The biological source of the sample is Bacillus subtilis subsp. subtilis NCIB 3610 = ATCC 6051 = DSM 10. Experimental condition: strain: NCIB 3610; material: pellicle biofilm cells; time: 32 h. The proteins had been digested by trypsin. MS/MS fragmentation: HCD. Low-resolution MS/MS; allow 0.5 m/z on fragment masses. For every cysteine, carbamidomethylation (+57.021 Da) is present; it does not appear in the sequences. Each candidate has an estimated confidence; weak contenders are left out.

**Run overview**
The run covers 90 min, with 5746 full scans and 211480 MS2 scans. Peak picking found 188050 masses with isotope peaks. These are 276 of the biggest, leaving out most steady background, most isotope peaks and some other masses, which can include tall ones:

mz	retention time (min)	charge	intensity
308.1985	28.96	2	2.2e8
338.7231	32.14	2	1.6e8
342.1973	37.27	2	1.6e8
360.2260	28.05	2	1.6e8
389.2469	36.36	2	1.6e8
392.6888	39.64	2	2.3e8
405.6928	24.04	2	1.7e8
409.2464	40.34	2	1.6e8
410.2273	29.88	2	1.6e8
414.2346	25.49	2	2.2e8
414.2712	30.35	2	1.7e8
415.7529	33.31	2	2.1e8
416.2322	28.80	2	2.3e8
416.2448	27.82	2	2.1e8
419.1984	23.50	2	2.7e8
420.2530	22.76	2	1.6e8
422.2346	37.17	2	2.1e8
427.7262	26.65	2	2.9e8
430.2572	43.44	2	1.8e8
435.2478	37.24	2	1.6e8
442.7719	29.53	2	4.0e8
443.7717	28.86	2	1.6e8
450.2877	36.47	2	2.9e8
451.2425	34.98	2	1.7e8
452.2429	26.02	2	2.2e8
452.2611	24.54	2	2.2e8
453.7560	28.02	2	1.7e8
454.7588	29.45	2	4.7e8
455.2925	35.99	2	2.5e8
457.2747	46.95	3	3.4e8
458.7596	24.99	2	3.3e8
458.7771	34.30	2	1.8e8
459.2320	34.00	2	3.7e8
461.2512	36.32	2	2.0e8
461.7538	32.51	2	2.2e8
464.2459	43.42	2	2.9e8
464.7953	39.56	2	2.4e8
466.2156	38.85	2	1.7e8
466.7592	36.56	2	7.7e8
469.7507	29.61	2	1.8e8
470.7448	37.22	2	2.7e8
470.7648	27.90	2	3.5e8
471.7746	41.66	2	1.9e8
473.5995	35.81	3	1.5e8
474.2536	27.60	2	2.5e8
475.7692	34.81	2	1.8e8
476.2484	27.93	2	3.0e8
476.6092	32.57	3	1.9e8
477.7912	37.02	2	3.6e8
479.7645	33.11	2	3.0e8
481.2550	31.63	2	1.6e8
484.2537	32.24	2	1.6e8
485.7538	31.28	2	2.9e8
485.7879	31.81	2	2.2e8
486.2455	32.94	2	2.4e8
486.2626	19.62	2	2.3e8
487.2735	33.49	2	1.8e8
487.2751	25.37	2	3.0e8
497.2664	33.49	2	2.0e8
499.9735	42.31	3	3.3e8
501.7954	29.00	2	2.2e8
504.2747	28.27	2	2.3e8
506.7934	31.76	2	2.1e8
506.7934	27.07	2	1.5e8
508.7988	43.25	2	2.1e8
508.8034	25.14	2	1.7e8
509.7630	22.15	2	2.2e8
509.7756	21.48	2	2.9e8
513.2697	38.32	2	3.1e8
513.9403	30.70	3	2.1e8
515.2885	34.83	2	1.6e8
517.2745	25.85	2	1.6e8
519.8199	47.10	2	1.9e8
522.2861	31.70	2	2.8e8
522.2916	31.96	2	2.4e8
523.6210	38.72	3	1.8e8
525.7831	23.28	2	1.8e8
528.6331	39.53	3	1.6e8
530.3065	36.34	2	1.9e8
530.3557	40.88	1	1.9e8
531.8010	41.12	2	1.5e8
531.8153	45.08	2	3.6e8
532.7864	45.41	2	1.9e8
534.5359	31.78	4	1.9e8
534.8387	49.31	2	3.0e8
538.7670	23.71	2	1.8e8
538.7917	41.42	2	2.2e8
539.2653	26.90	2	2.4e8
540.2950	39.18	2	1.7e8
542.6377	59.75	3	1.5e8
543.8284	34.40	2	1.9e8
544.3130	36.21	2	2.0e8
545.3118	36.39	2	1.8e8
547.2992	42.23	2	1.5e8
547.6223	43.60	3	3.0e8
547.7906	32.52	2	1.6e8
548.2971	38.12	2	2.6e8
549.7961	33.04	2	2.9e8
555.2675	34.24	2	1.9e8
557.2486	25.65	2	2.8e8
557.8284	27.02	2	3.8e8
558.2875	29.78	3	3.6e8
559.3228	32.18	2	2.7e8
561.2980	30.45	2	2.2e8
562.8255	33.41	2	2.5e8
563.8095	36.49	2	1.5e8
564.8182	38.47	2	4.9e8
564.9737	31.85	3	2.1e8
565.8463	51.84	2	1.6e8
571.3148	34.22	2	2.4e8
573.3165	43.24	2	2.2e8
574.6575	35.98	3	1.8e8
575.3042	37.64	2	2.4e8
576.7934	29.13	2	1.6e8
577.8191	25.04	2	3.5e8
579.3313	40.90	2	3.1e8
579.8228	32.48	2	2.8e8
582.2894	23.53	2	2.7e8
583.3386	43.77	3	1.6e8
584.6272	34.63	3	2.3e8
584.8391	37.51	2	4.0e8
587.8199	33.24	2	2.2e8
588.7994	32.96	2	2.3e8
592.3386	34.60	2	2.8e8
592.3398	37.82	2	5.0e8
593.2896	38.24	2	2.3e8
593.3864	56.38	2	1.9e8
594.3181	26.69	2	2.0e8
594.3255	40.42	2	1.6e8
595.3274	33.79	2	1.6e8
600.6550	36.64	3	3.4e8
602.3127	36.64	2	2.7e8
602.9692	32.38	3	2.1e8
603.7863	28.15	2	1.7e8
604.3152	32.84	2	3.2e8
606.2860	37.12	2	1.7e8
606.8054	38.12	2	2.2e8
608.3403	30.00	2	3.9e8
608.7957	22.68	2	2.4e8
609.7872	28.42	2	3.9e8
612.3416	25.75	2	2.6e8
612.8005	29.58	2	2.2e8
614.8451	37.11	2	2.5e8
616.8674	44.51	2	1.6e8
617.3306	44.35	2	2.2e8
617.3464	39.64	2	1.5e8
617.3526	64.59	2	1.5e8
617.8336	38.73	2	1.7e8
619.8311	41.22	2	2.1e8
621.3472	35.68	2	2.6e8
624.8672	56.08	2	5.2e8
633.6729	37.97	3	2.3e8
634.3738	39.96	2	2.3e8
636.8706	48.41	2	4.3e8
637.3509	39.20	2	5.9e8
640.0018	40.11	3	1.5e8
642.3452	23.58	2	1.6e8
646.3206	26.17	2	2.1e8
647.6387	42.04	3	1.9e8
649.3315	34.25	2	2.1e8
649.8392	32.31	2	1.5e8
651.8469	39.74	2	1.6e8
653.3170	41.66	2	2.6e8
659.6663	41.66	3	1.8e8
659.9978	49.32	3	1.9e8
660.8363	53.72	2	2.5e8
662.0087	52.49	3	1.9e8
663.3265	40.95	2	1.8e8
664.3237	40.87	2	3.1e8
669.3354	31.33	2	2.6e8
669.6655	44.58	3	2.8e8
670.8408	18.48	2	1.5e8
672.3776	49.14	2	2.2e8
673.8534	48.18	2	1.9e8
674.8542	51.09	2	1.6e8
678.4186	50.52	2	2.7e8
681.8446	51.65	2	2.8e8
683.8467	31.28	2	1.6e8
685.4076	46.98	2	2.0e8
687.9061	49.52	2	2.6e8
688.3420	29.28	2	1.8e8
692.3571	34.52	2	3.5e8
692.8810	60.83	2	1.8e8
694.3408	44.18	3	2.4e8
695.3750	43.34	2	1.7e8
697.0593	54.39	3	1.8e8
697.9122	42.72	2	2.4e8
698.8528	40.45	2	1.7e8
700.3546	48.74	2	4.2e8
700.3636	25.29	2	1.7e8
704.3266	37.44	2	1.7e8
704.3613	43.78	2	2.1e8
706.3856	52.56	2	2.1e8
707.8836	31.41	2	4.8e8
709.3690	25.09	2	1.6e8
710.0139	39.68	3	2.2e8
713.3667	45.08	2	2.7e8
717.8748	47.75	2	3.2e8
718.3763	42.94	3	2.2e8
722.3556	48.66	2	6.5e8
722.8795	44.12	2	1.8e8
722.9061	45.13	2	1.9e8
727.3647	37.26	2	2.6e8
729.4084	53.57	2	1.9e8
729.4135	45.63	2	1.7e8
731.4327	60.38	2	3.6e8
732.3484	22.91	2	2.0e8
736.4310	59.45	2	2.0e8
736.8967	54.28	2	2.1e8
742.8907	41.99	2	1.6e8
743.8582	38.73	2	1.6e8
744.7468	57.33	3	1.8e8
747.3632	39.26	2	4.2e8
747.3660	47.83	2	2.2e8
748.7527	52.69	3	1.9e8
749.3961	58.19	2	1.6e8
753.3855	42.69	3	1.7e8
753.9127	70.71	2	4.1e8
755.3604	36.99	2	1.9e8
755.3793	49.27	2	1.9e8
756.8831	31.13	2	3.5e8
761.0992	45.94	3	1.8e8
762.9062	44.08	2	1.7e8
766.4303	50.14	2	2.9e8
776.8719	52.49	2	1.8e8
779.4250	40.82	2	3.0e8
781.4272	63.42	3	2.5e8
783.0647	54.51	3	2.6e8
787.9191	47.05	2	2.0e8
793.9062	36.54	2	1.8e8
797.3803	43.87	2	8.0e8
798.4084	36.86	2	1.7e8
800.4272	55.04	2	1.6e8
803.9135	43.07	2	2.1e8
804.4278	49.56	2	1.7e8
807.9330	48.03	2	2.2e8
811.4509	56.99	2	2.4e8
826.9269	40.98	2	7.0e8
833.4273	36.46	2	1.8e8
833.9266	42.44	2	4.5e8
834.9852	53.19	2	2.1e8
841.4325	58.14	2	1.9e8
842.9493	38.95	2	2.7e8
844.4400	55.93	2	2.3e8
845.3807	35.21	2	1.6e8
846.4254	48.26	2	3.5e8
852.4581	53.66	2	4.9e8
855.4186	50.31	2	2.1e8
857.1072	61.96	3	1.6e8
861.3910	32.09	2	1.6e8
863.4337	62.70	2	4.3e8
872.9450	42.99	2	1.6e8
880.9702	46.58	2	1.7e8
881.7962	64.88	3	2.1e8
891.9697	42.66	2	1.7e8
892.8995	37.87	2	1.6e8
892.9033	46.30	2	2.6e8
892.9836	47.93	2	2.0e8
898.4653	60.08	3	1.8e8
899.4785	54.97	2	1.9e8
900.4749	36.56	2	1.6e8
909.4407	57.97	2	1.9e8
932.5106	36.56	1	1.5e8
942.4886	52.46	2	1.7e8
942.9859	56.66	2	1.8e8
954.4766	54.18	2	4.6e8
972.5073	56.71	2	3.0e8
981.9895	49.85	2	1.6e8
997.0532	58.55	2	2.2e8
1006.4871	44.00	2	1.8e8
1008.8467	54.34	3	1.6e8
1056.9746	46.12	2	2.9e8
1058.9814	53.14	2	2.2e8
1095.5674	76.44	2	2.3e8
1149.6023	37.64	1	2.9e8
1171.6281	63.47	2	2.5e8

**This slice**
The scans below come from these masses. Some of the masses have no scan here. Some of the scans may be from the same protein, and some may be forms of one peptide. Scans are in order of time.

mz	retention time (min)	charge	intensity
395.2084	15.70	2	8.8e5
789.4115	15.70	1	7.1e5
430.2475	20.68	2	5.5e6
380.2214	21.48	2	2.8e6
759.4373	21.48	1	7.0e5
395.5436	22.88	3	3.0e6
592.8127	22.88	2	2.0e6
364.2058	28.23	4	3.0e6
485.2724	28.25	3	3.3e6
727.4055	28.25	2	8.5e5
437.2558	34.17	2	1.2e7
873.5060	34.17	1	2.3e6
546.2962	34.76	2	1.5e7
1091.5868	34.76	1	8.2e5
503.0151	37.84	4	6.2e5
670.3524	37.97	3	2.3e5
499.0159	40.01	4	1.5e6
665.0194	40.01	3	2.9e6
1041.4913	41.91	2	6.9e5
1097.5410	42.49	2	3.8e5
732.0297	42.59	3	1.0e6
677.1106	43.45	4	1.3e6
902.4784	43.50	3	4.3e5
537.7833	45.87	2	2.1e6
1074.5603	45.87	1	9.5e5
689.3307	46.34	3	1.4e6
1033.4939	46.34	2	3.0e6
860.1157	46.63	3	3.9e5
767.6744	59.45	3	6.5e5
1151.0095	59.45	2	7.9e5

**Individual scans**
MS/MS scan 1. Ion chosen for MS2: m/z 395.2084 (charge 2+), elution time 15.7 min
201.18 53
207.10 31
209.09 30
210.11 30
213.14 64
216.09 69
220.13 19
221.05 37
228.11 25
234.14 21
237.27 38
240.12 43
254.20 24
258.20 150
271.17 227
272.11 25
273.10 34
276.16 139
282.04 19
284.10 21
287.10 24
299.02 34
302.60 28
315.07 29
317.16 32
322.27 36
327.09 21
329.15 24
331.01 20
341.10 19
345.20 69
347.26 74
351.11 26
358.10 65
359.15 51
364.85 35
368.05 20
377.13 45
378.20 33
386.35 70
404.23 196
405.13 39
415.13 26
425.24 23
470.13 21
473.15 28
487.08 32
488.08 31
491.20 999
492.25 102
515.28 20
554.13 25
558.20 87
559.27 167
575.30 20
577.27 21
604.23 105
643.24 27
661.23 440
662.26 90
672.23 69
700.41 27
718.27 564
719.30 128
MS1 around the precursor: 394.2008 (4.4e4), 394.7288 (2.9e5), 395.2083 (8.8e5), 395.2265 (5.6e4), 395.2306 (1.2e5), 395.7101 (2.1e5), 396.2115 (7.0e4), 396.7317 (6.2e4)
Marked peaks: y(2)+ = 276.16, y(3)+ = 347.26, y(4)+ = 404.23, y(5)+ = 491.20, y(6)+ = 604.23, y(7)+ = 661.23, y(8)+ = 718.27, y(2)-H2O+ = 258.20, y(8)-H2O+ = 700.41, b(6)-H2O+ = 425.24, a(4)+ = 271.17, y(4)+ isotope = 405.13, y(5)+ isotope = 492.25, y(7)+ isotope = 662.26, y(8)+ isotope = 719.30
Interpretation: AGGISGAEK
Match probability: 0.99
Not ruled out: nothing close
Source protein: L-Ala-D/L-Glu epimerase (ykfB, O34508)

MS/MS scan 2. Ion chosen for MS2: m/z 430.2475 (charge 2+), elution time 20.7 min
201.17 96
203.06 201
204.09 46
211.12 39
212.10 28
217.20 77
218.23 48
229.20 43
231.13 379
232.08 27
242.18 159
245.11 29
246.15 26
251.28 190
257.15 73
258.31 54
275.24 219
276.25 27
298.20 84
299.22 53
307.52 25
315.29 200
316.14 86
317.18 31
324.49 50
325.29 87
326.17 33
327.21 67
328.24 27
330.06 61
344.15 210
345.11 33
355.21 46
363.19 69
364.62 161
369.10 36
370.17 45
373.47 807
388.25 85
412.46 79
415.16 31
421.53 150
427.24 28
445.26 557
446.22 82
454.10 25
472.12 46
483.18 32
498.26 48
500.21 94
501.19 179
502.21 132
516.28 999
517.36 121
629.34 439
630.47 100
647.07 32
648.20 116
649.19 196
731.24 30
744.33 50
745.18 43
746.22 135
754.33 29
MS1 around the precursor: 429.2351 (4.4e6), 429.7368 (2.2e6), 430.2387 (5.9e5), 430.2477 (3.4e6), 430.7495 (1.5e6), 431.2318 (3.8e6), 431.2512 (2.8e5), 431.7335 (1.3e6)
Marked peaks: y(2)+ = 275.24, y(3)+ = 388.25, y(4)+ = 445.26, y(5)+ = 516.28, y(6)+ = 629.34, y(6)++ = 315.29, y(7)+ = 744.33, b(2)+ = 231.13, b(3)+ = 344.15, b(4)+ = 415.16, b(5)+ = 472.12, y(2)-H2O+ = 257.15, y(4)-H2O+ = 427.24, y(5)-H2O+ = 498.26, b(5)-H2O+ = 454.10, a(2)+ = 203.06, y(4)+ isotope = 446.22, y(5)+ isotope = 517.36, y(6)+ isotope = 630.47
Interpretation: DDLAGLKK
Match probability: 0.99
Not ruled out: nothing close
Source protein: L-Ala-D/L-Glu epimerase (ykfB, O34508)

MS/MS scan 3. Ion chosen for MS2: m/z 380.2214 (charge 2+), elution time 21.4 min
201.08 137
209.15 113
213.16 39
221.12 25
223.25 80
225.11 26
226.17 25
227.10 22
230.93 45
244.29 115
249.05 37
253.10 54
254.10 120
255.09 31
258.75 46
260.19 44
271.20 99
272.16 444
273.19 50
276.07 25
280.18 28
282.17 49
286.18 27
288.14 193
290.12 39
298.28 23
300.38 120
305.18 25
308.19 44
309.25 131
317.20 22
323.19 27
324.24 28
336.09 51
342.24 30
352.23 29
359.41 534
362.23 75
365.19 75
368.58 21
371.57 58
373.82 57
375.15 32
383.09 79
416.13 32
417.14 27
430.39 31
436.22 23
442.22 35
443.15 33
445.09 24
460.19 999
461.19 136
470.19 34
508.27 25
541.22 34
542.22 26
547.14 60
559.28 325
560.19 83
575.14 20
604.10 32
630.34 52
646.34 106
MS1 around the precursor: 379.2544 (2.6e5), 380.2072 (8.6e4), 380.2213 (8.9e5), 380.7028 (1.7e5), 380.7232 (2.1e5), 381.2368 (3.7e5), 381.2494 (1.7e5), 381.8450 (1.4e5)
Marked peaks: y(2)+ = 288.14, y(4)+ = 460.19, y(5)+ = 559.28, y(6)+ = 630.34, b(2)+ = 201.08, y(4)-H2O+ = 442.22, b(3)-H2O+ = 282.17, a(3)+ = 272.16, y(2)-NH3+ or y(5)-H2O++ = 271.20, y(4)+ isotope = 461.19, y(5)+ isotope = 560.19
Interpretation: EAVTAIR
Match probability: 0.85
Not ruled out: nothing close
Source protein: L-Ala-D/L-Glu epimerase (ykfB, O34508)

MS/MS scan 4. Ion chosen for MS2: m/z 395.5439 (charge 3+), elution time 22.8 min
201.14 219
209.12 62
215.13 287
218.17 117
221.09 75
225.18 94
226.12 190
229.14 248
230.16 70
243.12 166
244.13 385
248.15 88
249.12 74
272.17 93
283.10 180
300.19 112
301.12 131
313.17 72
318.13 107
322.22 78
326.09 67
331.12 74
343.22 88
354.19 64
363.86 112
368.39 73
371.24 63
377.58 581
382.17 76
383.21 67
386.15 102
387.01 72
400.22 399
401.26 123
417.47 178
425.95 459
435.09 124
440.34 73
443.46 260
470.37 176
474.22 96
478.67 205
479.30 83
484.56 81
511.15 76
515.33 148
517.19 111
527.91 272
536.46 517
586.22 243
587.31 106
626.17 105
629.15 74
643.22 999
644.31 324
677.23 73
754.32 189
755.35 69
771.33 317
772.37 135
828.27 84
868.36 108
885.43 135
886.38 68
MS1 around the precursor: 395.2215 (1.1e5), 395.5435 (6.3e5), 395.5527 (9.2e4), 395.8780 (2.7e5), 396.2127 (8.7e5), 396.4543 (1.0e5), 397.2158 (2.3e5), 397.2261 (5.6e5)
Marked peaks: y(2)+ = 244.13, y(3)+ = 400.22, y(4)+ = 586.22, y(5)+ = 643.22, y(5)++ = 322.22, y(6)+ = 771.33, y(7)+ = 885.43, y(7)++ = 443.46, y(8)++ = 478.67, y(9)++ = 536.46, b(2)+ = 229.14, y(2)-H2O+ = 226.12, y(3)-H2O+ = 382.17, b(3)+ or b(6)++ = 300.19, y(6)++ or a(4)+ = 386.15, y(3)+ isotope = 401.26, y(4)+ isotope = 587.31, y(5)+ isotope = 644.31, y(6)+ isotope = 772.37, y(7)+ isotope = 886.38
Interpretation: LDANQGWRPK
Match probability: 0.99
Not ruled out: nothing close
Source protein: L-Ala-D/L-Glu epimerase (ykfB, O34508)

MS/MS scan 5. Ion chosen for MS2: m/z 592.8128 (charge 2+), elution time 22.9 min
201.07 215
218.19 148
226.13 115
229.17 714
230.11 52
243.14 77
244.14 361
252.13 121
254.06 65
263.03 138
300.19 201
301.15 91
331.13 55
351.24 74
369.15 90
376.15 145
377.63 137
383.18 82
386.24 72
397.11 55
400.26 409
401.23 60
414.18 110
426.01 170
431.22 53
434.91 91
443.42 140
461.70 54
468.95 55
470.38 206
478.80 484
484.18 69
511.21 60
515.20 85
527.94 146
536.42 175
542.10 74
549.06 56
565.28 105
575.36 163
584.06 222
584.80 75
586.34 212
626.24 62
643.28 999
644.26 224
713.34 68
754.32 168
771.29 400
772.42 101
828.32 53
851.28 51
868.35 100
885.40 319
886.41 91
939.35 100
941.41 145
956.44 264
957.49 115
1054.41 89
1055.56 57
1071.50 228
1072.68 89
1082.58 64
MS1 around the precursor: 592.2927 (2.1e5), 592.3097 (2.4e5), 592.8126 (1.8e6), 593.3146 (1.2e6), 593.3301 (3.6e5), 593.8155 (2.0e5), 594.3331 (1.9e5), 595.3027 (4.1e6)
Same neutral mass as scan 4, in a different charge state and at about the same time. Recurring here: that scan's y(3)+, y(4)+, y(5)+, y(6)+, y(7)+, y(7)++, y(8)++ and y(9)++.
Marked peaks: y(2)+ = 244.14, y(3)+ = 400.26, y(4)+ = 586.34, y(5)+ = 643.28, y(6)+ = 771.29, y(7)+ = 885.40, y(7)++ = 443.42, y(8)+ = 956.44, y(8)++ = 478.80, y(9)+ = 1071.50, y(9)++ = 536.42, b(2)+ = 229.17, b(3)+ = 300.19, b(4)+ = 414.18, b(5)+ = 542.10, b(8)+ = 941.41, y(2)-H2O+ = 226.13, y(3)-NH3+ = 383.18, y(5)-NH3+ = 626.24, b(4)-NH3+ = 397.11, a(2)+ = 201.07, p-H2O++ = 584.06, y(3)+ isotope = 401.23, y(5)+ isotope = 644.26, y(6)+ isotope = 772.42, y(7)+ isotope = 886.41, y(8)+ isotope = 957.49, y(9)+ isotope = 1072.68
Interpretation: LDANQGWRPK
Match probability: 0.99
Not ruled out: nothing close
Source protein: L-Ala-D/L-Glu epimerase (ykfB, O34508)

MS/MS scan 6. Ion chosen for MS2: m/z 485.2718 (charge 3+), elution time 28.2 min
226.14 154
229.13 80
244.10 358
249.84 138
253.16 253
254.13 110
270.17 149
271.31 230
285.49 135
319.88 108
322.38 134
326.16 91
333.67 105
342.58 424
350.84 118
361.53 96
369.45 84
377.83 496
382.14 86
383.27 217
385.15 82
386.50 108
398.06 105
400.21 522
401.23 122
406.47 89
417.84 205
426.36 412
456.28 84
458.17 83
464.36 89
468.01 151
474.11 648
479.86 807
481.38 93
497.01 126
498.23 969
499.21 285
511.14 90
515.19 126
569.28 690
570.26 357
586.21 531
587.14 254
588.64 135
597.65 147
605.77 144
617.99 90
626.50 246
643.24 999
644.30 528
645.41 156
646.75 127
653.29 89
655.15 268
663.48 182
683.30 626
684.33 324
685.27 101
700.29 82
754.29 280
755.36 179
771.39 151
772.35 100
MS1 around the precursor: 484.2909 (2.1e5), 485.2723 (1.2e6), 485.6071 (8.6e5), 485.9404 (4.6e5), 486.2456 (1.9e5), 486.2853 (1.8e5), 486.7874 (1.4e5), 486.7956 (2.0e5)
Relative to scan 5, this peptide measures about 269.18 Da heavier. Recurring here: that scan's y(2)+, y(3)+, y(4)+, y(5)+ and y(6)+. Moved by the same mass: scan 5's b(2)+ to 498.23 (b(4)+ here), b(3)+ to 569.28 (b(5)+ here), b(4)+ to 683.30 (b(6)+ here).
Marked peaks: y(2)+ = 244.10, y(3)+ = 400.21, y(4)+ = 586.21, y(5)+ = 643.24, y(6)+ = 771.39, b(2)+ = 270.17, b(4)+ = 498.23, b(4)++ = 249.84, b(5)+ = 569.28, b(6)+ = 683.30, b(6)++ = 342.58, b(10)++ = 605.77, y(2)-H2O+ = 226.14, y(3)-H2O+ = 382.14, y(3)+ isotope = 401.23, b(4)+ isotope = 499.21, y(4)+ isotope = 587.14, y(5)+ isotope = 644.30, b(6)+ isotope = 684.33
Interpretation: LRLDANQGWRPK
Match probability: 0.99
Not ruled out: nothing close
Source protein: L-Ala-D/L-Glu epimerase (ykfB, O34508)

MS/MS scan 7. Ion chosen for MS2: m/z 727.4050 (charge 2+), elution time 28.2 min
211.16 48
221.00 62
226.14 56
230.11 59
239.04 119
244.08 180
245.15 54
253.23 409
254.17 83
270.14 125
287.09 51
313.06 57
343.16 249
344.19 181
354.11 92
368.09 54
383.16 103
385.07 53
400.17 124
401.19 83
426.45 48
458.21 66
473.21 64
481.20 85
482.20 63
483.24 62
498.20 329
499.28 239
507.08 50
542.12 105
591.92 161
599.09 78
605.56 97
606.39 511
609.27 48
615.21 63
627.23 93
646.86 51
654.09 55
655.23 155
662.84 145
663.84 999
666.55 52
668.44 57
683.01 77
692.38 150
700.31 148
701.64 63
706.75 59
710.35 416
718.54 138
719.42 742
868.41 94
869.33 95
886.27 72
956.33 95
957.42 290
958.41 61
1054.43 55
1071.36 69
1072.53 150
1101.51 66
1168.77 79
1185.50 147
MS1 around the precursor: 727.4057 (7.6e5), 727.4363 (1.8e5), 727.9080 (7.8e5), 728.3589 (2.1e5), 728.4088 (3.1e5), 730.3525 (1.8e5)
Same neutral mass as scan 6, at another charge and at about the same time. The peaks in common include that scan's b(2)+, b(4)+, y(2)+ and y(3)+.
Marked peaks: y(2)+ = 244.08, y(3)+ = 400.17, y(8)+ = 956.33, y(9)+ = 1071.36, b(2)+ = 270.14, b(3)+ = 383.16, b(4)+ = 498.20, b(8)+ = 868.41, y(2)-H2O+ = 226.14, b(4)-NH3+ = 481.20, p-H2O++ = 718.54
Interpretation: LRLDANQGWRPK
Match probability: 0.99
Not ruled out: nothing close
Source protein: L-Ala-D/L-Glu epimerase (ykfB, O34508)

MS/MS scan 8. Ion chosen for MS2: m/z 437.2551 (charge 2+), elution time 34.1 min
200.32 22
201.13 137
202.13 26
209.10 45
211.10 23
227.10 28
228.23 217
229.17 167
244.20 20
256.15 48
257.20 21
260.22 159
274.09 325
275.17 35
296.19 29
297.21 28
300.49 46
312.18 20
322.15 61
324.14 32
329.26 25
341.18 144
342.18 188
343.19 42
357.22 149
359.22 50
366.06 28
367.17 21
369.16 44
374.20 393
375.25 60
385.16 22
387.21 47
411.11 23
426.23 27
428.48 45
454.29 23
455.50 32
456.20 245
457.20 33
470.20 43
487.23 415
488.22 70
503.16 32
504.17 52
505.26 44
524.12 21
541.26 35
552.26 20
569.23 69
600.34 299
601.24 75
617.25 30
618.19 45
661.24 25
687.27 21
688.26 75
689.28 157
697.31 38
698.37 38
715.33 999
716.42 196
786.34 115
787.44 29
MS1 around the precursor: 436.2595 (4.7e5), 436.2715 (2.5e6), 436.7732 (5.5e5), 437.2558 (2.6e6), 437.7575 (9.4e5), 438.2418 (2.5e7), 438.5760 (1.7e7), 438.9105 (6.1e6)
Marked peaks: y(2)+ = 260.22, y(3)+ = 374.20, y(4)+ = 487.23, y(5)+ = 600.34, y(6)+ = 715.33, y(7)+ = 786.34, b(3)+ = 274.09, b(4)+ = 387.21, y(3)-NH3+ = 357.22, y(4)-NH3+ = 470.20, b(4)-H2O+ = 369.16, y(3)+ isotope = 375.25, y(4)+ isotope = 488.22, y(5)+ isotope = 601.24, y(6)+ isotope = 716.42, y(7)+ isotope = 787.44
Interpretation: SADLINIK
Match probability: 0.99
Not ruled out: nothing close
Source protein: L-Ala-D/L-Glu epimerase (ykfB, O34508)

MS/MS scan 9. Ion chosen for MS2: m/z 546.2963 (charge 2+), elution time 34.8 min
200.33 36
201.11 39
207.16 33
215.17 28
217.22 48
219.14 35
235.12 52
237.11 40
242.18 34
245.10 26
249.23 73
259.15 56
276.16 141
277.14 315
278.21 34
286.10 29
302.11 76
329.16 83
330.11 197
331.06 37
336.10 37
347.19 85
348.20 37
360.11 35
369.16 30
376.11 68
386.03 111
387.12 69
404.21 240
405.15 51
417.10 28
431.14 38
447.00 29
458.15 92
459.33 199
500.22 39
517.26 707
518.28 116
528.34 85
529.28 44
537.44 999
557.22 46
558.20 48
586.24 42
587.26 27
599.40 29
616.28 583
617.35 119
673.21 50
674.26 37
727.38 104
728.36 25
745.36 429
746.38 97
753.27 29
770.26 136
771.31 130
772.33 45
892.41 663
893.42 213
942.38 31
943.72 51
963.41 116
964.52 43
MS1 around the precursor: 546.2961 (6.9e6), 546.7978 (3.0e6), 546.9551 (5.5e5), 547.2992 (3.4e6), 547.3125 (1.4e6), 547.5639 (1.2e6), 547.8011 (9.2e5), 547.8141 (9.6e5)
Marked peaks: y(2)+ = 276.16, y(3)+ = 404.21, y(4)+ = 517.26, y(5)+ = 616.28, y(6)+ = 745.36, y(7)+ = 892.41, y(8)+ = 963.41, b(3)+ = 347.19, y(4)-NH3+ = 500.22, y(5)-NH3+ = 599.40, y(6)-H2O+ = 727.38, b(3)-H2O+ = 329.16, b(3)-NH3+ = 330.11, b(4)-H2O+ = 458.15, b(5)-H2O+ = 557.22, b(5)-NH3+ = 558.20, p-H2O++ = 537.44, y(3)+ isotope = 405.15, y(4)+ isotope = 518.28, y(5)+ isotope = 617.35, y(6)+ isotope = 746.38, y(7)+ isotope = 893.42, y(8)+ isotope = 964.52
Interpretation: QAFEVLQTR
Match probability: 0.99
Not ruled out: nothing close
Source protein: L-Ala-D/L-Glu epimerase (ykfB, O34508)

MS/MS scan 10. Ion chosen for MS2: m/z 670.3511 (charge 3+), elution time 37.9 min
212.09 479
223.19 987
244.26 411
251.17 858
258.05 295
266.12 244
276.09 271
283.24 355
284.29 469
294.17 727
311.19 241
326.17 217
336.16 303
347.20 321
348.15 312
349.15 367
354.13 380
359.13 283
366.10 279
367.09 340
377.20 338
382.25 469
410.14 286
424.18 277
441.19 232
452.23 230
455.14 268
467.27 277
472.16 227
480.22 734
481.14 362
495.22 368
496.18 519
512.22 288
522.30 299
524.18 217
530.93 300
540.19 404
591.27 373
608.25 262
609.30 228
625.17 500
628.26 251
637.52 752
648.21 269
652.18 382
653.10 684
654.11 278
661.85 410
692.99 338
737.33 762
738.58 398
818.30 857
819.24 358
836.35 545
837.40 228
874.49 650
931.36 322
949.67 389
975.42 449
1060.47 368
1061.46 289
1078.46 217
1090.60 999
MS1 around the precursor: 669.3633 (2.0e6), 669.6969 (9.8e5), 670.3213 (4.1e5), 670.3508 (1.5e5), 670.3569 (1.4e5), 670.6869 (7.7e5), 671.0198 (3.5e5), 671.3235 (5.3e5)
Marked peaks: y(2)+ = 284.29, y(4)+ = 480.22, y(5)+ = 608.25, y(6)+ = 737.33, y(7)+ = 836.35, y(8)+ = 949.67, y(9)+ = 1078.46, y(9)++ = 540.19, y(11)++ = 625.17, b(2)+ = 276.09, b(5)+ = 591.27, b(6)+ = 648.21, b(8)+ = 818.30, b(9)+ = 931.36, b(10)+ = 1060.47, b(10)++ = 530.93, y(2)-H2O+ = 266.12, y(3)-NH3+ = 366.10, b(2)-H2O+ = 258.05, a(3)+ = 377.20, b(8)+ isotope = 819.24, y(7)+ isotope = 837.40, b(10)+ isotope = 1061.46
Interpretation: KM[Oxidation]EDAGLGIELVEQPVHK
Match probability: 0.99
Not ruled out: nothing close
Source protein: L-Ala-D/L-Glu epimerase (ykfB, O34508)

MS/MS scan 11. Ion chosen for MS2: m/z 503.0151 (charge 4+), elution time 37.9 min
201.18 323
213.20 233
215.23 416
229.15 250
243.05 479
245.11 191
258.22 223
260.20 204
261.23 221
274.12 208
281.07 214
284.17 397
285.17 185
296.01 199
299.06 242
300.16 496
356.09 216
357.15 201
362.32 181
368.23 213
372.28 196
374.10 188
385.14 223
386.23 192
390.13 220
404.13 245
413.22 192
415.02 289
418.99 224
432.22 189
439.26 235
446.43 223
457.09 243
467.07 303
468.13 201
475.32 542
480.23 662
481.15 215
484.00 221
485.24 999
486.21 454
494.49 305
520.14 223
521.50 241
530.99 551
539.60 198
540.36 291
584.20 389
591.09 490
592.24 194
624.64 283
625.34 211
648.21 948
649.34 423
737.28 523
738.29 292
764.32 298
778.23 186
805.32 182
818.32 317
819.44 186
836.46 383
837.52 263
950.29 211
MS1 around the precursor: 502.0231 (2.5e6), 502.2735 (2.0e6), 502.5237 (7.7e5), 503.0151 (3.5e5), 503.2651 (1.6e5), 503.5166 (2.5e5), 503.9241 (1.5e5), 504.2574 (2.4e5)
The same neutral mass as scan 10, at another charge and at about the same time. Recurring here: scan 10's b(6)+, b(8)+, b(10)++, y(2)+, y(4)+, y(6)+, y(7)+ and y(11)++.
Marked peaks: y(2)+ = 284.17, y(4)+ = 480.23, y(6)+ = 737.28, y(7)+ = 836.46, y(8)++ = 475.32, y(11)++ = 625.34, b(4)+ = 520.14, b(5)+ = 591.09, b(6)+ = 648.21, b(8)+ = 818.32, b(10)++ = 530.99, y(4)+ isotope = 481.15, b(5)+ isotope = 592.24, b(6)+ isotope = 649.34, y(6)+ isotope = 738.29, y(7)+ isotope = 837.52
Interpretation: KM[Oxidation]EDAGLGIELVEQPVHK
Match probability: 0.99
Not ruled out: nothing close
Source protein: L-Ala-D/L-Glu epimerase (ykfB, O34508)

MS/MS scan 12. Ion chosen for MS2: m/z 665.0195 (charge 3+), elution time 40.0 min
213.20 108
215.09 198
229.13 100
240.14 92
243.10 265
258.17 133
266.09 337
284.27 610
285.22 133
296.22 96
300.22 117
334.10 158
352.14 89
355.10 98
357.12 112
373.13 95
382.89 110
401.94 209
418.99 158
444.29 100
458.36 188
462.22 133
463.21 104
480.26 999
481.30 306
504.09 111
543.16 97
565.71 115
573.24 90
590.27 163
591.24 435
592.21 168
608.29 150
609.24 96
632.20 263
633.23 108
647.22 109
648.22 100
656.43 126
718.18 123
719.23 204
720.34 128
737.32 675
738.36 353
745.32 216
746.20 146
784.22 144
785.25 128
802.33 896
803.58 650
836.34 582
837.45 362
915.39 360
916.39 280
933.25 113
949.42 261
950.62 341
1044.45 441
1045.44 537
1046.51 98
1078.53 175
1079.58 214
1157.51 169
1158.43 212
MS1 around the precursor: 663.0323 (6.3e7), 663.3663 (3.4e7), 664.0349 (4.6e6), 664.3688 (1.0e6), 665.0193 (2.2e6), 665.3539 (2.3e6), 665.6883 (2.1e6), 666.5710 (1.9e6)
Compared with scan 11, this peptide measures about 15.99 Da lighter. Shared peaks include scan 11's y(2)+, y(4)+, y(6)+ and y(7)+. Moved by the same mass: scan 11's b(4)+ to 504.09, b(6)+ to 632.20, b(8)+ to 802.33.
Marked peaks: y(2)+ = 284.27, y(4)+ = 480.26, y(5)+ = 608.29, y(6)+ = 737.32, y(7)+ = 836.34, y(8)+ = 949.42, y(9)+ = 1078.53, y(17)++ = 933.25, b(4)+ = 504.09, b(6)+ = 632.20, b(7)+ = 745.32, b(7)++ = 373.13, b(8)+ = 802.33, b(8)++ = 401.94, b(9)+ = 915.39, b(9)++ = 458.36, b(10)+ = 1044.45, b(11)+ = 1157.51, y(2)-H2O+ = 266.09, y(4)-H2O+ = 462.22, y(5)-H2O+ = 590.27, y(5)-NH3+ = 591.24, b(2)-NH3+ = 243.10, y(4)+ isotope = 481.30, y(5)-NH3+ isotope = 592.21, b(6)+ isotope = 633.23, y(6)+ isotope = 738.36, y(7)+ isotope = 837.45
Interpretation: KMEDAGLGIELVEQPVHK
Match probability: 0.99
Not ruled out: nothing close
Source protein: L-Ala-D/L-Glu epimerase (ykfB, O34508)

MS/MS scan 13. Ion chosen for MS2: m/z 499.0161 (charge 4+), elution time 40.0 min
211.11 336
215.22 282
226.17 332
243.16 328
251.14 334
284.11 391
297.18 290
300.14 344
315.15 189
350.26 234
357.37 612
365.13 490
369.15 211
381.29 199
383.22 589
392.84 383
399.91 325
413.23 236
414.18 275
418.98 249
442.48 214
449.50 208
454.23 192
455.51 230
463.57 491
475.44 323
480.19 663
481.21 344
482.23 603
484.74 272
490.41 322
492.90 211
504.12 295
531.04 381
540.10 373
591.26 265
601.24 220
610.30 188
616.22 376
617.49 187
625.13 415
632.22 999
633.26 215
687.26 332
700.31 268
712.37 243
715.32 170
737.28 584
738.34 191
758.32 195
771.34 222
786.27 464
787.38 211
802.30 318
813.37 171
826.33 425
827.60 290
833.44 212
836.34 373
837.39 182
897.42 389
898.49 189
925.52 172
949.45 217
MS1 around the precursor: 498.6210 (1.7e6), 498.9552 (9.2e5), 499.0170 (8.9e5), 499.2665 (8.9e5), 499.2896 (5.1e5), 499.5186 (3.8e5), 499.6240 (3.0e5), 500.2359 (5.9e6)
Same neutral mass as scan 12, at another charge and at about the same time. Shared peaks include that scan's b(4)+, b(6)+, b(8)+, y(2)+, y(4)+, y(6)+, y(7)+ and y(8)+.
Marked peaks: y(2)+ = 284.11, y(3)+ = 383.22, y(4)+ = 480.19, y(6)+ = 737.28, y(6)++ = 369.15, y(7)+ = 836.34, y(8)+ = 949.45, y(9)++ = 540.10, y(11)++ = 625.13, b(4)+ = 504.12, b(6)+ = 632.22, b(8)+ = 802.30, y(3)-H2O+ = 365.13, y(5)-NH3+ = 591.26, b(6)+ isotope = 633.26, y(6)+ isotope = 738.34, y(7)+ isotope = 837.39
Interpretation: KMEDAGLGIELVEQPVHK
Match probability: 0.99
Not ruled out: nothing close
Source protein: L-Ala-D/L-Glu epimerase (ykfB, O34508)

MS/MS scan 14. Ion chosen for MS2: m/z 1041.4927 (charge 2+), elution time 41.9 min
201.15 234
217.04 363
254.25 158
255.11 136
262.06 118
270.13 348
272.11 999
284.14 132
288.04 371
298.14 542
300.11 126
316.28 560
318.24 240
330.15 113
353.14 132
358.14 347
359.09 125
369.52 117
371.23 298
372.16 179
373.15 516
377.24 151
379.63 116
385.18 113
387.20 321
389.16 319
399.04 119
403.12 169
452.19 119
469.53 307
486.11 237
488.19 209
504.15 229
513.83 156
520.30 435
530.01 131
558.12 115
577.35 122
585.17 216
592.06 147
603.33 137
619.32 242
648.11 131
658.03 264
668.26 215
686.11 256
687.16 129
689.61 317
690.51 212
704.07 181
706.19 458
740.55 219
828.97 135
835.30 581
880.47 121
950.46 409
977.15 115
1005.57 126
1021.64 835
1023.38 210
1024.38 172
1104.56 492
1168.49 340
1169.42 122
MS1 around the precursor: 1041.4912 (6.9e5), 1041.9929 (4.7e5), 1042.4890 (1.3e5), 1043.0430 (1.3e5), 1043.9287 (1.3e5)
Marked peaks: y(2)+ = 272.11, y(3)+ = 373.15, y(4)+ = 520.30, y(5)+ = 619.32, y(6)+ = 706.19, y(7)+ = 835.30, y(8)+ = 950.46, y(9)+ = 1021.64, y(10)+ = 1168.49, y(13)++ = 740.55, b(2)+ = 201.15, b(3)+ = 316.28, b(4)+ = 387.20, b(5)+ = 488.19, b(6)+ = 603.33, b(3)-H2O+ = 298.14, b(6)-H2O+ = 585.17, a(3)+ = 288.04, y(10)+ isotope = 1169.42
Interpretation: VTDATDTPIM[Oxidation]ADESVFTPR
Match probability: 0.99
Not ruled out: nothing close
Source protein: L-Ala-D/L-Glu epimerase (ykfB, O34508)

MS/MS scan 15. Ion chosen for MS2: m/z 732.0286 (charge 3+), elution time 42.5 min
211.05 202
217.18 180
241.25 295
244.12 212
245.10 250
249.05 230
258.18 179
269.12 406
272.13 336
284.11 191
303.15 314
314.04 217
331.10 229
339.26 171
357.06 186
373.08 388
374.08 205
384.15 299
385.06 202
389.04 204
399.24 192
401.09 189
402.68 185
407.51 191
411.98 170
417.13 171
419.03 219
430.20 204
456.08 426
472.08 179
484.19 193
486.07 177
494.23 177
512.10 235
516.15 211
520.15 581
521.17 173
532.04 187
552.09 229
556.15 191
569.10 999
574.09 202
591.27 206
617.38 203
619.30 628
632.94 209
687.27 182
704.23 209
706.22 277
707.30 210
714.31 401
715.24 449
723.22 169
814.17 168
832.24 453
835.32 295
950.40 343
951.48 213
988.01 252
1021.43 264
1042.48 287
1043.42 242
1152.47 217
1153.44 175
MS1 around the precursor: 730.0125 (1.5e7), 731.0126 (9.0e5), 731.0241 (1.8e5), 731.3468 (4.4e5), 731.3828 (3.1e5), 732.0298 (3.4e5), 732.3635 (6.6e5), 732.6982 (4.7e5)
Relative to scan 14, this peptide measures about 112.09 Da heavier. Recurring here: that scan's y(2)+, y(3)+, y(4)+, y(5)+, y(6)+, y(7)+, y(8)+ and y(9)+.
Marked peaks: y(2)+ = 272.13, y(3)+ = 373.08, y(4)+ = 520.15, y(5)+ = 619.30, y(6)+ = 706.22, y(7)+ = 835.32, y(8)+ = 950.40, y(9)+ = 1021.43, y(10)+ = 1152.47, b(5)++ = 258.18, b(8)+ = 832.24, b(10)+ = 1042.48, b(2)-NH3+ = 211.05, y(4)+ isotope = 521.17, y(8)+ isotope = 951.48, b(10)+ isotope = 1043.42, y(10)+ isotope = 1153.44
Interpretation: KVTDATDTPIMADESVFTPR
Match probability: 0.99
Not ruled out: nothing close
Source protein: L-Ala-D/L-Glu epimerase (ykfB, O34508)

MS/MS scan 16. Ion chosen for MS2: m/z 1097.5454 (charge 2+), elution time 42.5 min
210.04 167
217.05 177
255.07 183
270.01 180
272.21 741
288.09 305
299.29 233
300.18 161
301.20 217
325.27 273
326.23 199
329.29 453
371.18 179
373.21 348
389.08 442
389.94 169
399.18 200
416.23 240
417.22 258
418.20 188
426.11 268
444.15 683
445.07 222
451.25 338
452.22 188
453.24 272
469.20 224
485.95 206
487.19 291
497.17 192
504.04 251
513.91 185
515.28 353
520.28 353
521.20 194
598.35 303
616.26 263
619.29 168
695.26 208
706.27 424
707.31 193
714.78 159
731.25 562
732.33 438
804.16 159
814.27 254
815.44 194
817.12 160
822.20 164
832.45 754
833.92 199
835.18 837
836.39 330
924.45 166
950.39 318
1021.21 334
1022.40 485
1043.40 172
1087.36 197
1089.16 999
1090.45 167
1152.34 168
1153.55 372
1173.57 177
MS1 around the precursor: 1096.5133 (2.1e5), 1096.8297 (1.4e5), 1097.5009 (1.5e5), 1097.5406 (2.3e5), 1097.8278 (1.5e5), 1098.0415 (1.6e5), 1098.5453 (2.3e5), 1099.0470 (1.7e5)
Same neutral mass as scan 15, at another charge and at about the same time. Recurring here: that scan's y(3)+, y(4)+, y(5)+, y(6)+, y(7)+, y(8)+, y(9)+ and y(10)+.
Marked peaks: y(2)+ = 272.21, y(3)+ = 373.21, y(4)+ = 520.28, y(5)+ = 619.29, y(6)+ = 706.27, y(7)+ = 835.18, y(8)+ = 950.39, y(9)+ = 1021.21, y(10)+ = 1152.34, b(3)+ = 329.29, b(4)+ = 444.15, b(5)+ = 515.28, b(6)+ = 616.26, b(7)+ = 731.25, b(8)+ = 832.45, b(11)+ = 1173.57, y(2)-NH3+ = 255.07, b(2)-H2O+ = 210.04, b(4)-H2O+ = 426.11, b(5)-H2O+ = 497.17, b(6)-H2O+ = 598.35, b(8)-H2O+ = 814.27, a(3)+ = 301.20, a(4)+ = 416.23, a(5)+ = 487.19, b(4)+ isotope = 445.07, y(6)+ isotope = 707.31
Interpretation: KVTDATDTPIMADESVFTPR
Match probability: 0.99
Not ruled out: nothing close
Source protein: L-Ala-D/L-Glu epimerase (ykfB, O34508)

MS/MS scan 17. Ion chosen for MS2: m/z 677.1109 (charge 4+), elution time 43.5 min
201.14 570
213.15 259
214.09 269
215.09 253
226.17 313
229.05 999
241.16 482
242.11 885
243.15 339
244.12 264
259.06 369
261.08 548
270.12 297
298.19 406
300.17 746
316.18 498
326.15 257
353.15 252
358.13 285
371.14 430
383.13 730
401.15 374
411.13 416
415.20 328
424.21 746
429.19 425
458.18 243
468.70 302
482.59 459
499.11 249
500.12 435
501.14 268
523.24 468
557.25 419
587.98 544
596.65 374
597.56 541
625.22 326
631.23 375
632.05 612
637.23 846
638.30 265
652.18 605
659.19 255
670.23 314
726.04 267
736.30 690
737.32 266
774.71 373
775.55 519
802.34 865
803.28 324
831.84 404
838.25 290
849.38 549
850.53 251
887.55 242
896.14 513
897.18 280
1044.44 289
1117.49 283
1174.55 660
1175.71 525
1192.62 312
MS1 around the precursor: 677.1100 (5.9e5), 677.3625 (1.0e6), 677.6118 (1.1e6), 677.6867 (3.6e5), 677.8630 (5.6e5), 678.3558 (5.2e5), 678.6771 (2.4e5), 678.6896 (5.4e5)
Relative to scan 12, this peptide measures about 712.38 Da heavier. Shared peaks include scan 12's b(8)+, b(9)++ and b(10)+. Shifted by that mass: that scan's y(4)+ to 1192.62 (y(11)+ here).
Marked peaks: y(9)++ = 499.11, y(11)+ = 1192.62, y(15)++ = 831.84, y(16)++ = 896.14, b(8)+ = 802.34, b(9)++ = 458.18, b(10)+ = 1044.44, b(18)+++ = 659.19, y(2)-H2O+ or b(2)-H2O+ = 242.11, b(8)+ isotope = 803.28
Interpretation: KMEDAGLGIELVEQPVHKDDLAGLK
Match probability: 0.90
Not ruled out: nothing close
Source protein: L-Ala-D/L-Glu epimerase (ykfB, O34508)

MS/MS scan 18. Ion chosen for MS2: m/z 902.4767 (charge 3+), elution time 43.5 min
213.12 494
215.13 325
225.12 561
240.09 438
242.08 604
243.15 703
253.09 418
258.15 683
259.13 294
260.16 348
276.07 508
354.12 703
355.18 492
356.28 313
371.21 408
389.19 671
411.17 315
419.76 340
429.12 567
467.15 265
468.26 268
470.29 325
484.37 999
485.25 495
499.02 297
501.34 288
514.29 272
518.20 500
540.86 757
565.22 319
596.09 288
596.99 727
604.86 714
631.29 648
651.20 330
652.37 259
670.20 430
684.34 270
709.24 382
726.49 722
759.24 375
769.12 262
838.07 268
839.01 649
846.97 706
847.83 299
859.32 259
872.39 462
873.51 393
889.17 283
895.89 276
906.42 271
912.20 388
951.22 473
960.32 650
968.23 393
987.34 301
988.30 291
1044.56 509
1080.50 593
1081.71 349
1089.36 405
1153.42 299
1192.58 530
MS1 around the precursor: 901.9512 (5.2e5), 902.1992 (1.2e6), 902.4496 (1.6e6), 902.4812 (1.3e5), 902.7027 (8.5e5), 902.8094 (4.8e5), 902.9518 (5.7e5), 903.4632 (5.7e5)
The same neutral mass as scan 17, at another charge and at about the same time. Recurring here: scan 17's b(10)+, y(9)++, y(11)+ and y(16)++.
Marked peaks: y(5)+ = 501.34, y(8)+ = 859.32, y(9)++ = 499.02, y(11)+ = 1192.58, y(16)++ = 895.89, b(3)+ = 389.19, b(10)+ = 1044.56, b(13)-H2O++ = 684.34, y(2)+ or b(2)+ = 260.16
Interpretation: KMEDAGLGIELVEQPVHKDDLAGLK
Match probability: 0.90
Not ruled out: nothing close
Source protein: L-Ala-D/L-Glu epimerase (ykfB, O34508)

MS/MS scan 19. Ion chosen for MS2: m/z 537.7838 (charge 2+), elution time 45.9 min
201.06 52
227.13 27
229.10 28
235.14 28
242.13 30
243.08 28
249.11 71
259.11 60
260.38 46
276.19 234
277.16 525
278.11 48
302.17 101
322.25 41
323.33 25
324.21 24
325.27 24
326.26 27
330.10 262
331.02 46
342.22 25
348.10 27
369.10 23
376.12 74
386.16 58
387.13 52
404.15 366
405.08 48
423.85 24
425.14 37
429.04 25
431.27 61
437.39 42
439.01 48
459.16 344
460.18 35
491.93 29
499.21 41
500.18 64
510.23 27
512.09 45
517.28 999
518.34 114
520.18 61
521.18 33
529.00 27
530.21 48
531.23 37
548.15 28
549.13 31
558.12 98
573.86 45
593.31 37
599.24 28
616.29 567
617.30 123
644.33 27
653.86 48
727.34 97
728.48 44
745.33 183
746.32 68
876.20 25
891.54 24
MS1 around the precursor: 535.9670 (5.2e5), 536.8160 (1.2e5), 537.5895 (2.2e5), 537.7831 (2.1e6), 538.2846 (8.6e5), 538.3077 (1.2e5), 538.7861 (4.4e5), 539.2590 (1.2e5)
Relative to scan 9, this peptide measures about 17.02 Da lighter. The peaks in common include that scan's y(2)+, y(3)+, y(4)+, y(5)+ and y(6)+. Shifted by that mass: scan 9's b(3)+ to 330.10.
Marked peaks: y(2)+ = 276.19, y(3)+ = 404.15, y(4)+ = 517.28, y(5)+ = 616.29, y(6)+ = 745.33, b(3)+ = 330.10, b(4)+ = 459.16, b(5)+ = 558.12, y(3)-H2O+ = 386.16, y(4)-H2O+ = 499.21, y(4)-NH3+ = 500.18, y(6)-H2O+ = 727.34, a(3)+ = 302.17, a(5)+ = 530.21, y(3)+ isotope = 405.08, b(4)+ isotope = 460.18, y(4)+ isotope = 518.34, y(5)+ isotope = 617.30, y(6)-H2O+ isotope = 728.48, y(6)+ isotope = 746.32
Interpretation: [Gln->pyro-Glu]-QAFEVLQTR
Match probability: 0.99
Not ruled out: nothing close
Source protein: L-Ala-D/L-Glu epimerase (ykfB, O34508)

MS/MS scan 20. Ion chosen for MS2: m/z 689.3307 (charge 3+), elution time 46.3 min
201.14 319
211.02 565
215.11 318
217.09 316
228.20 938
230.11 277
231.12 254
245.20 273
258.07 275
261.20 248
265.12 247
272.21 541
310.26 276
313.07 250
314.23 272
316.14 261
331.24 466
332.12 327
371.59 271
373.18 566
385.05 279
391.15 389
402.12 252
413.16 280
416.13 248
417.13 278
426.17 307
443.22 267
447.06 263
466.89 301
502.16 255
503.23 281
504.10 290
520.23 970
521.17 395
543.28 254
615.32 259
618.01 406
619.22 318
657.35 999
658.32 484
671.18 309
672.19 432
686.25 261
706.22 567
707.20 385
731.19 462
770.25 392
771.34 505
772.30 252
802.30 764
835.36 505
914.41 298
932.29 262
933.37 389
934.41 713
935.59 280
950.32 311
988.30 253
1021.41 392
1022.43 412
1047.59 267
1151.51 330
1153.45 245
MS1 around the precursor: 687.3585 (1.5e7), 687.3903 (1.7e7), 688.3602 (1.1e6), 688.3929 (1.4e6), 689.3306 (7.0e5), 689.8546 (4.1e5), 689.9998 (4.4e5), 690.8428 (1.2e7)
Compared with scan 14, this peptide measures about 16.00 Da lighter. Recurring here: that scan's b(3)+, y(2)+, y(3)+, y(4)+, y(6)+, y(7)+, y(8)+ and y(9)+.
Marked peaks: y(2)+ = 272.21, y(3)+ = 373.18, y(4)+ = 520.23, y(5)++ = 310.26, y(6)+ = 706.22, y(7)+ = 835.36, y(8)+ = 950.32, y(9)+ = 1021.41, y(17)++ = 933.37, b(2)+ = 201.14, b(3)+ = 316.14, b(9)+ = 914.41, y(4)-NH3+ = 503.23, b(7)-H2O+ = 686.25, y(9)-H2O++ or y(4)-H2O+ = 502.16, y(4)+ isotope = 521.17
Interpretation: VTDATDTPIMADESVFTPR
Match probability: 0.99
Not ruled out: nothing close
Source protein: L-Ala-D/L-Glu epimerase (ykfB, O34508)

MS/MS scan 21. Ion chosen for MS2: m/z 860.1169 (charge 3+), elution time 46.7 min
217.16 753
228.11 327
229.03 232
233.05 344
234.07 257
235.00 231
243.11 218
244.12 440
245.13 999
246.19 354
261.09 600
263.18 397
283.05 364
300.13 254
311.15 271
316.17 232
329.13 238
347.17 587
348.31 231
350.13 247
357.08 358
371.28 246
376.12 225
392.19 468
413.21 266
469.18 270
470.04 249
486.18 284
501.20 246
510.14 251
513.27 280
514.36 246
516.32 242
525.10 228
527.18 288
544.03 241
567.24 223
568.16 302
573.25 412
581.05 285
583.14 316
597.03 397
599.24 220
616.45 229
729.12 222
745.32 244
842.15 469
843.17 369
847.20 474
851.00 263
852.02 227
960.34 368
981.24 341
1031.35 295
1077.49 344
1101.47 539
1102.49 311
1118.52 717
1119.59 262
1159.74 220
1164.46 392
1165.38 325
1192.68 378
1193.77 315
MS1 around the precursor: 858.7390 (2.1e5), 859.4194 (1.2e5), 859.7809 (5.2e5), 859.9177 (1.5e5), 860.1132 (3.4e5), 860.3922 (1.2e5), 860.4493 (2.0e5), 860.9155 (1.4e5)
Marked peaks: y(5)+ = 501.20, y(6)+ = 616.45, y(11)+ = 1192.68, y(11)++ = 597.03, y(18)++ = 981.24, y(21)++ = 1101.47, b(2)+ = 261.09, b(3)+ = 376.12, y(4)-NH3+ = 371.28, b(5)-H2O+ = 486.18, b(16)-H2O++ = 851.00, a(2)+ = 233.05, b(2)-H2O+ or y(2)-NH3+ = 243.11, b(6)-H2O+ or y(6)-NH3+ = 599.24, y(11)+ isotope = 1193.77
Interpretation: MEDAGLGIELVEQPVHKDDLAGLK selected as M+1
Match probability: 0.80
Not ruled out: nothing close
Source protein: L-Ala-D/L-Glu epimerase (ykfB, O34508), if the peptide is right

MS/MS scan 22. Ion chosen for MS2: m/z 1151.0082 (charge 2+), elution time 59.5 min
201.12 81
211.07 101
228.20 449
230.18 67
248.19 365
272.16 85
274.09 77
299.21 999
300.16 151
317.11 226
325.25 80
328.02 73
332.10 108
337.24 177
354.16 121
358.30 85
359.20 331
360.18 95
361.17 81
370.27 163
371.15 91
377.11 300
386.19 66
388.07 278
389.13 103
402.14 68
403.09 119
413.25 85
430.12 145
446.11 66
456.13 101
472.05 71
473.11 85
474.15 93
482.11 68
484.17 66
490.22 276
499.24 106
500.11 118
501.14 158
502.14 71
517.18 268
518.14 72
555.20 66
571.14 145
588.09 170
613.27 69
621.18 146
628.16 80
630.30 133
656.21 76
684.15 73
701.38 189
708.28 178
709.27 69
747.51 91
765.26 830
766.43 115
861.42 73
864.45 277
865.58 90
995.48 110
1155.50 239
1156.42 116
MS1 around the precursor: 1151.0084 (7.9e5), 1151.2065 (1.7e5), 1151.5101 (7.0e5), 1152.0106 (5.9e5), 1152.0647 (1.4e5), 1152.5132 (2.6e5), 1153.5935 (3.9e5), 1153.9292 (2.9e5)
Marked peaks: y(2)+ = 248.19, y(3)+ = 377.11, y(4)+ = 490.22, y(5)+ = 621.18, y(6)+ = 708.28, y(7)+ = 765.26, y(8)+ = 864.45, y(9)+ = 995.48, y(10)+ = 1155.50, b(2)+ = 228.20, b(3)+ = 299.21, b(4)+ = 430.12, b(5)+ = 501.14, b(6)+ = 630.30, b(7)+ = 701.38, b(8)+ = 861.42, y(2)-H2O+ = 230.18, y(3)-H2O+ = 359.20, b(2)-NH3+ = 211.07, b(4)-NH3+ = 413.25, b(5)-NH3+ = 484.17, b(6)-NH3+ = 613.27, b(7)-NH3+ = 684.15, a(4)+ = 402.14, a(5)+ or y(4)-NH3+ = 473.11, y(3)-H2O+ isotope = 360.18, b(5)+ isotope = 502.14, y(6)+ isotope = 709.27, y(7)+ isotope = 766.43, y(8)+ isotope = 865.58, y(10)+ isotope = 1156.42
Interpretation: INAMAEACGVECMVGSMIETK
Match probability: 0.99
Not ruled out: nothing close
Source protein: L-Ala-D/L-Glu epimerase (ykfB, O34508)

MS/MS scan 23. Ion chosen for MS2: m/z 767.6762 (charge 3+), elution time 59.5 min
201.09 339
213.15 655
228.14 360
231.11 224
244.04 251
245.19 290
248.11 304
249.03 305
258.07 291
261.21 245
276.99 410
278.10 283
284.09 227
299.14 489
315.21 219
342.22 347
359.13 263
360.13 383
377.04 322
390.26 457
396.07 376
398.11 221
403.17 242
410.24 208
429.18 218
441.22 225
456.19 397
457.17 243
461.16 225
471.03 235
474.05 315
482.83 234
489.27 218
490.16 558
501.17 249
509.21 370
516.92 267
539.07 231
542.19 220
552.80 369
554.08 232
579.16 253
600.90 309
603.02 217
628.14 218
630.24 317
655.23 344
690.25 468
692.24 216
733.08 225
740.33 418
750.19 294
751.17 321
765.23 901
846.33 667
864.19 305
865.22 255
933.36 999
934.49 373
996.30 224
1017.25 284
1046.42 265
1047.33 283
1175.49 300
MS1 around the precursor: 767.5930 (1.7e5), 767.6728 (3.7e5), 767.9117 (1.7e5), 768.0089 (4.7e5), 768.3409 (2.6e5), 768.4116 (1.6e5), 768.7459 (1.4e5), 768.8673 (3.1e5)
The same neutral mass as scan 22, at another charge and at about the same time. Shared peaks include scan 22's b(3)+, b(5)+, b(6)+, y(2)+, y(3)+, y(4)+, y(7)+ and y(8)+.
Marked peaks: y(2)+ = 248.11, y(3)+ = 377.04, y(4)+ = 490.16, y(7)+ = 765.23, y(8)+ = 864.19, y(12)++ = 692.24, b(2)+ = 228.14, b(3)+ = 299.14, b(5)+ = 501.17, b(6)+ = 630.24, b(10)+ = 1017.25, b(10)++ = 509.21, y(2)-NH3+ = 231.11, y(3)-H2O+ = 359.13
Interpretation: INAMAEACGVECMVGSMIETK
Match probability: 0.99
Not ruled out: nothing close
Source protein: L-Ala-D/L-Glu epimerase (ykfB, O34508)

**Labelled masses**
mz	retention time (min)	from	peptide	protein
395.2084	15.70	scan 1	AGGISGAEK	ykfB
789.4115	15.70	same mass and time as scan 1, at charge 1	AGGISGAEK	ykfB
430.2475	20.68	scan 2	DDLAGLKK	ykfB
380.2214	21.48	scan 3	EAVTAIR	ykfB
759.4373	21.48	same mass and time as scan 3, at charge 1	EAVTAIR	ykfB
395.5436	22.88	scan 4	LDANQGWRPK	ykfB
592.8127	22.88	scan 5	LDANQGWRPK	ykfB
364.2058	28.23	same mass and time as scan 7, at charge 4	LRLDANQGWRPK	ykfB
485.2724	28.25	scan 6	LRLDANQGWRPK	ykfB
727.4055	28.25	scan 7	LRLDANQGWRPK	ykfB
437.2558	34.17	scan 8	SADLINIK	ykfB
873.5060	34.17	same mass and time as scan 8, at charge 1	SADLINIK	ykfB
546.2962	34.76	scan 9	QAFEVLQTR	ykfB
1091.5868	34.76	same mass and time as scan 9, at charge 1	QAFEVLQTR	ykfB
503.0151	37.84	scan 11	KM[Oxidation]EDAGLGIELVEQPVHK	ykfB
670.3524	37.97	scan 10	KM[Oxidation]EDAGLGIELVEQPVHK	ykfB
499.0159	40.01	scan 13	KMEDAGLGIELVEQPVHK	ykfB
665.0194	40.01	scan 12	KMEDAGLGIELVEQPVHK	ykfB
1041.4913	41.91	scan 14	VTDATDTPIM[Oxidation]ADESVFTPR	ykfB
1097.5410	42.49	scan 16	KVTDATDTPIMADESVFTPR	ykfB
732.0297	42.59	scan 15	KVTDATDTPIMADESVFTPR	ykfB
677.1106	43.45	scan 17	KMEDAGLGIELVEQPVHKDDLAGLK	ykfB
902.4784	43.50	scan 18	KMEDAGLGIELVEQPVHKDDLAGLK	ykfB
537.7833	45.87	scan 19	[Gln->pyro-Glu]-QAFEVLQTR	ykfB
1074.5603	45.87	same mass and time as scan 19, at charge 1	[Gln->pyro-Glu]-QAFEVLQTR	ykfB
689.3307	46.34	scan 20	VTDATDTPIMADESVFTPR	ykfB
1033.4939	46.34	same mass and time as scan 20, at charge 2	VTDATDTPIMADESVFTPR	ykfB
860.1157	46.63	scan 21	MEDAGLGIELVEQPVHKDDLAGLK selected as M+1 (uncertain)	ykfB, if the peptide is right
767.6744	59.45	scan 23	INAMAEACGVECMVGSMIETK	ykfB
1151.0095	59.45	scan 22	INAMAEACGVECMVGSMIETK	ykfB

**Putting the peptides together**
- Scans 1, 2, 3, 4, 5, 6, 7, 8, 9, 10, 11, 12, 13, 14, 15, 16, 17, 18, 19, 20, 22 and 23: 12 peptides of L-Ala-D/L-Glu epimerase (ykfB, O34508). These scans cover residues 188-268 and 272-301 of its 366 residues. Scan 21 may belong here too.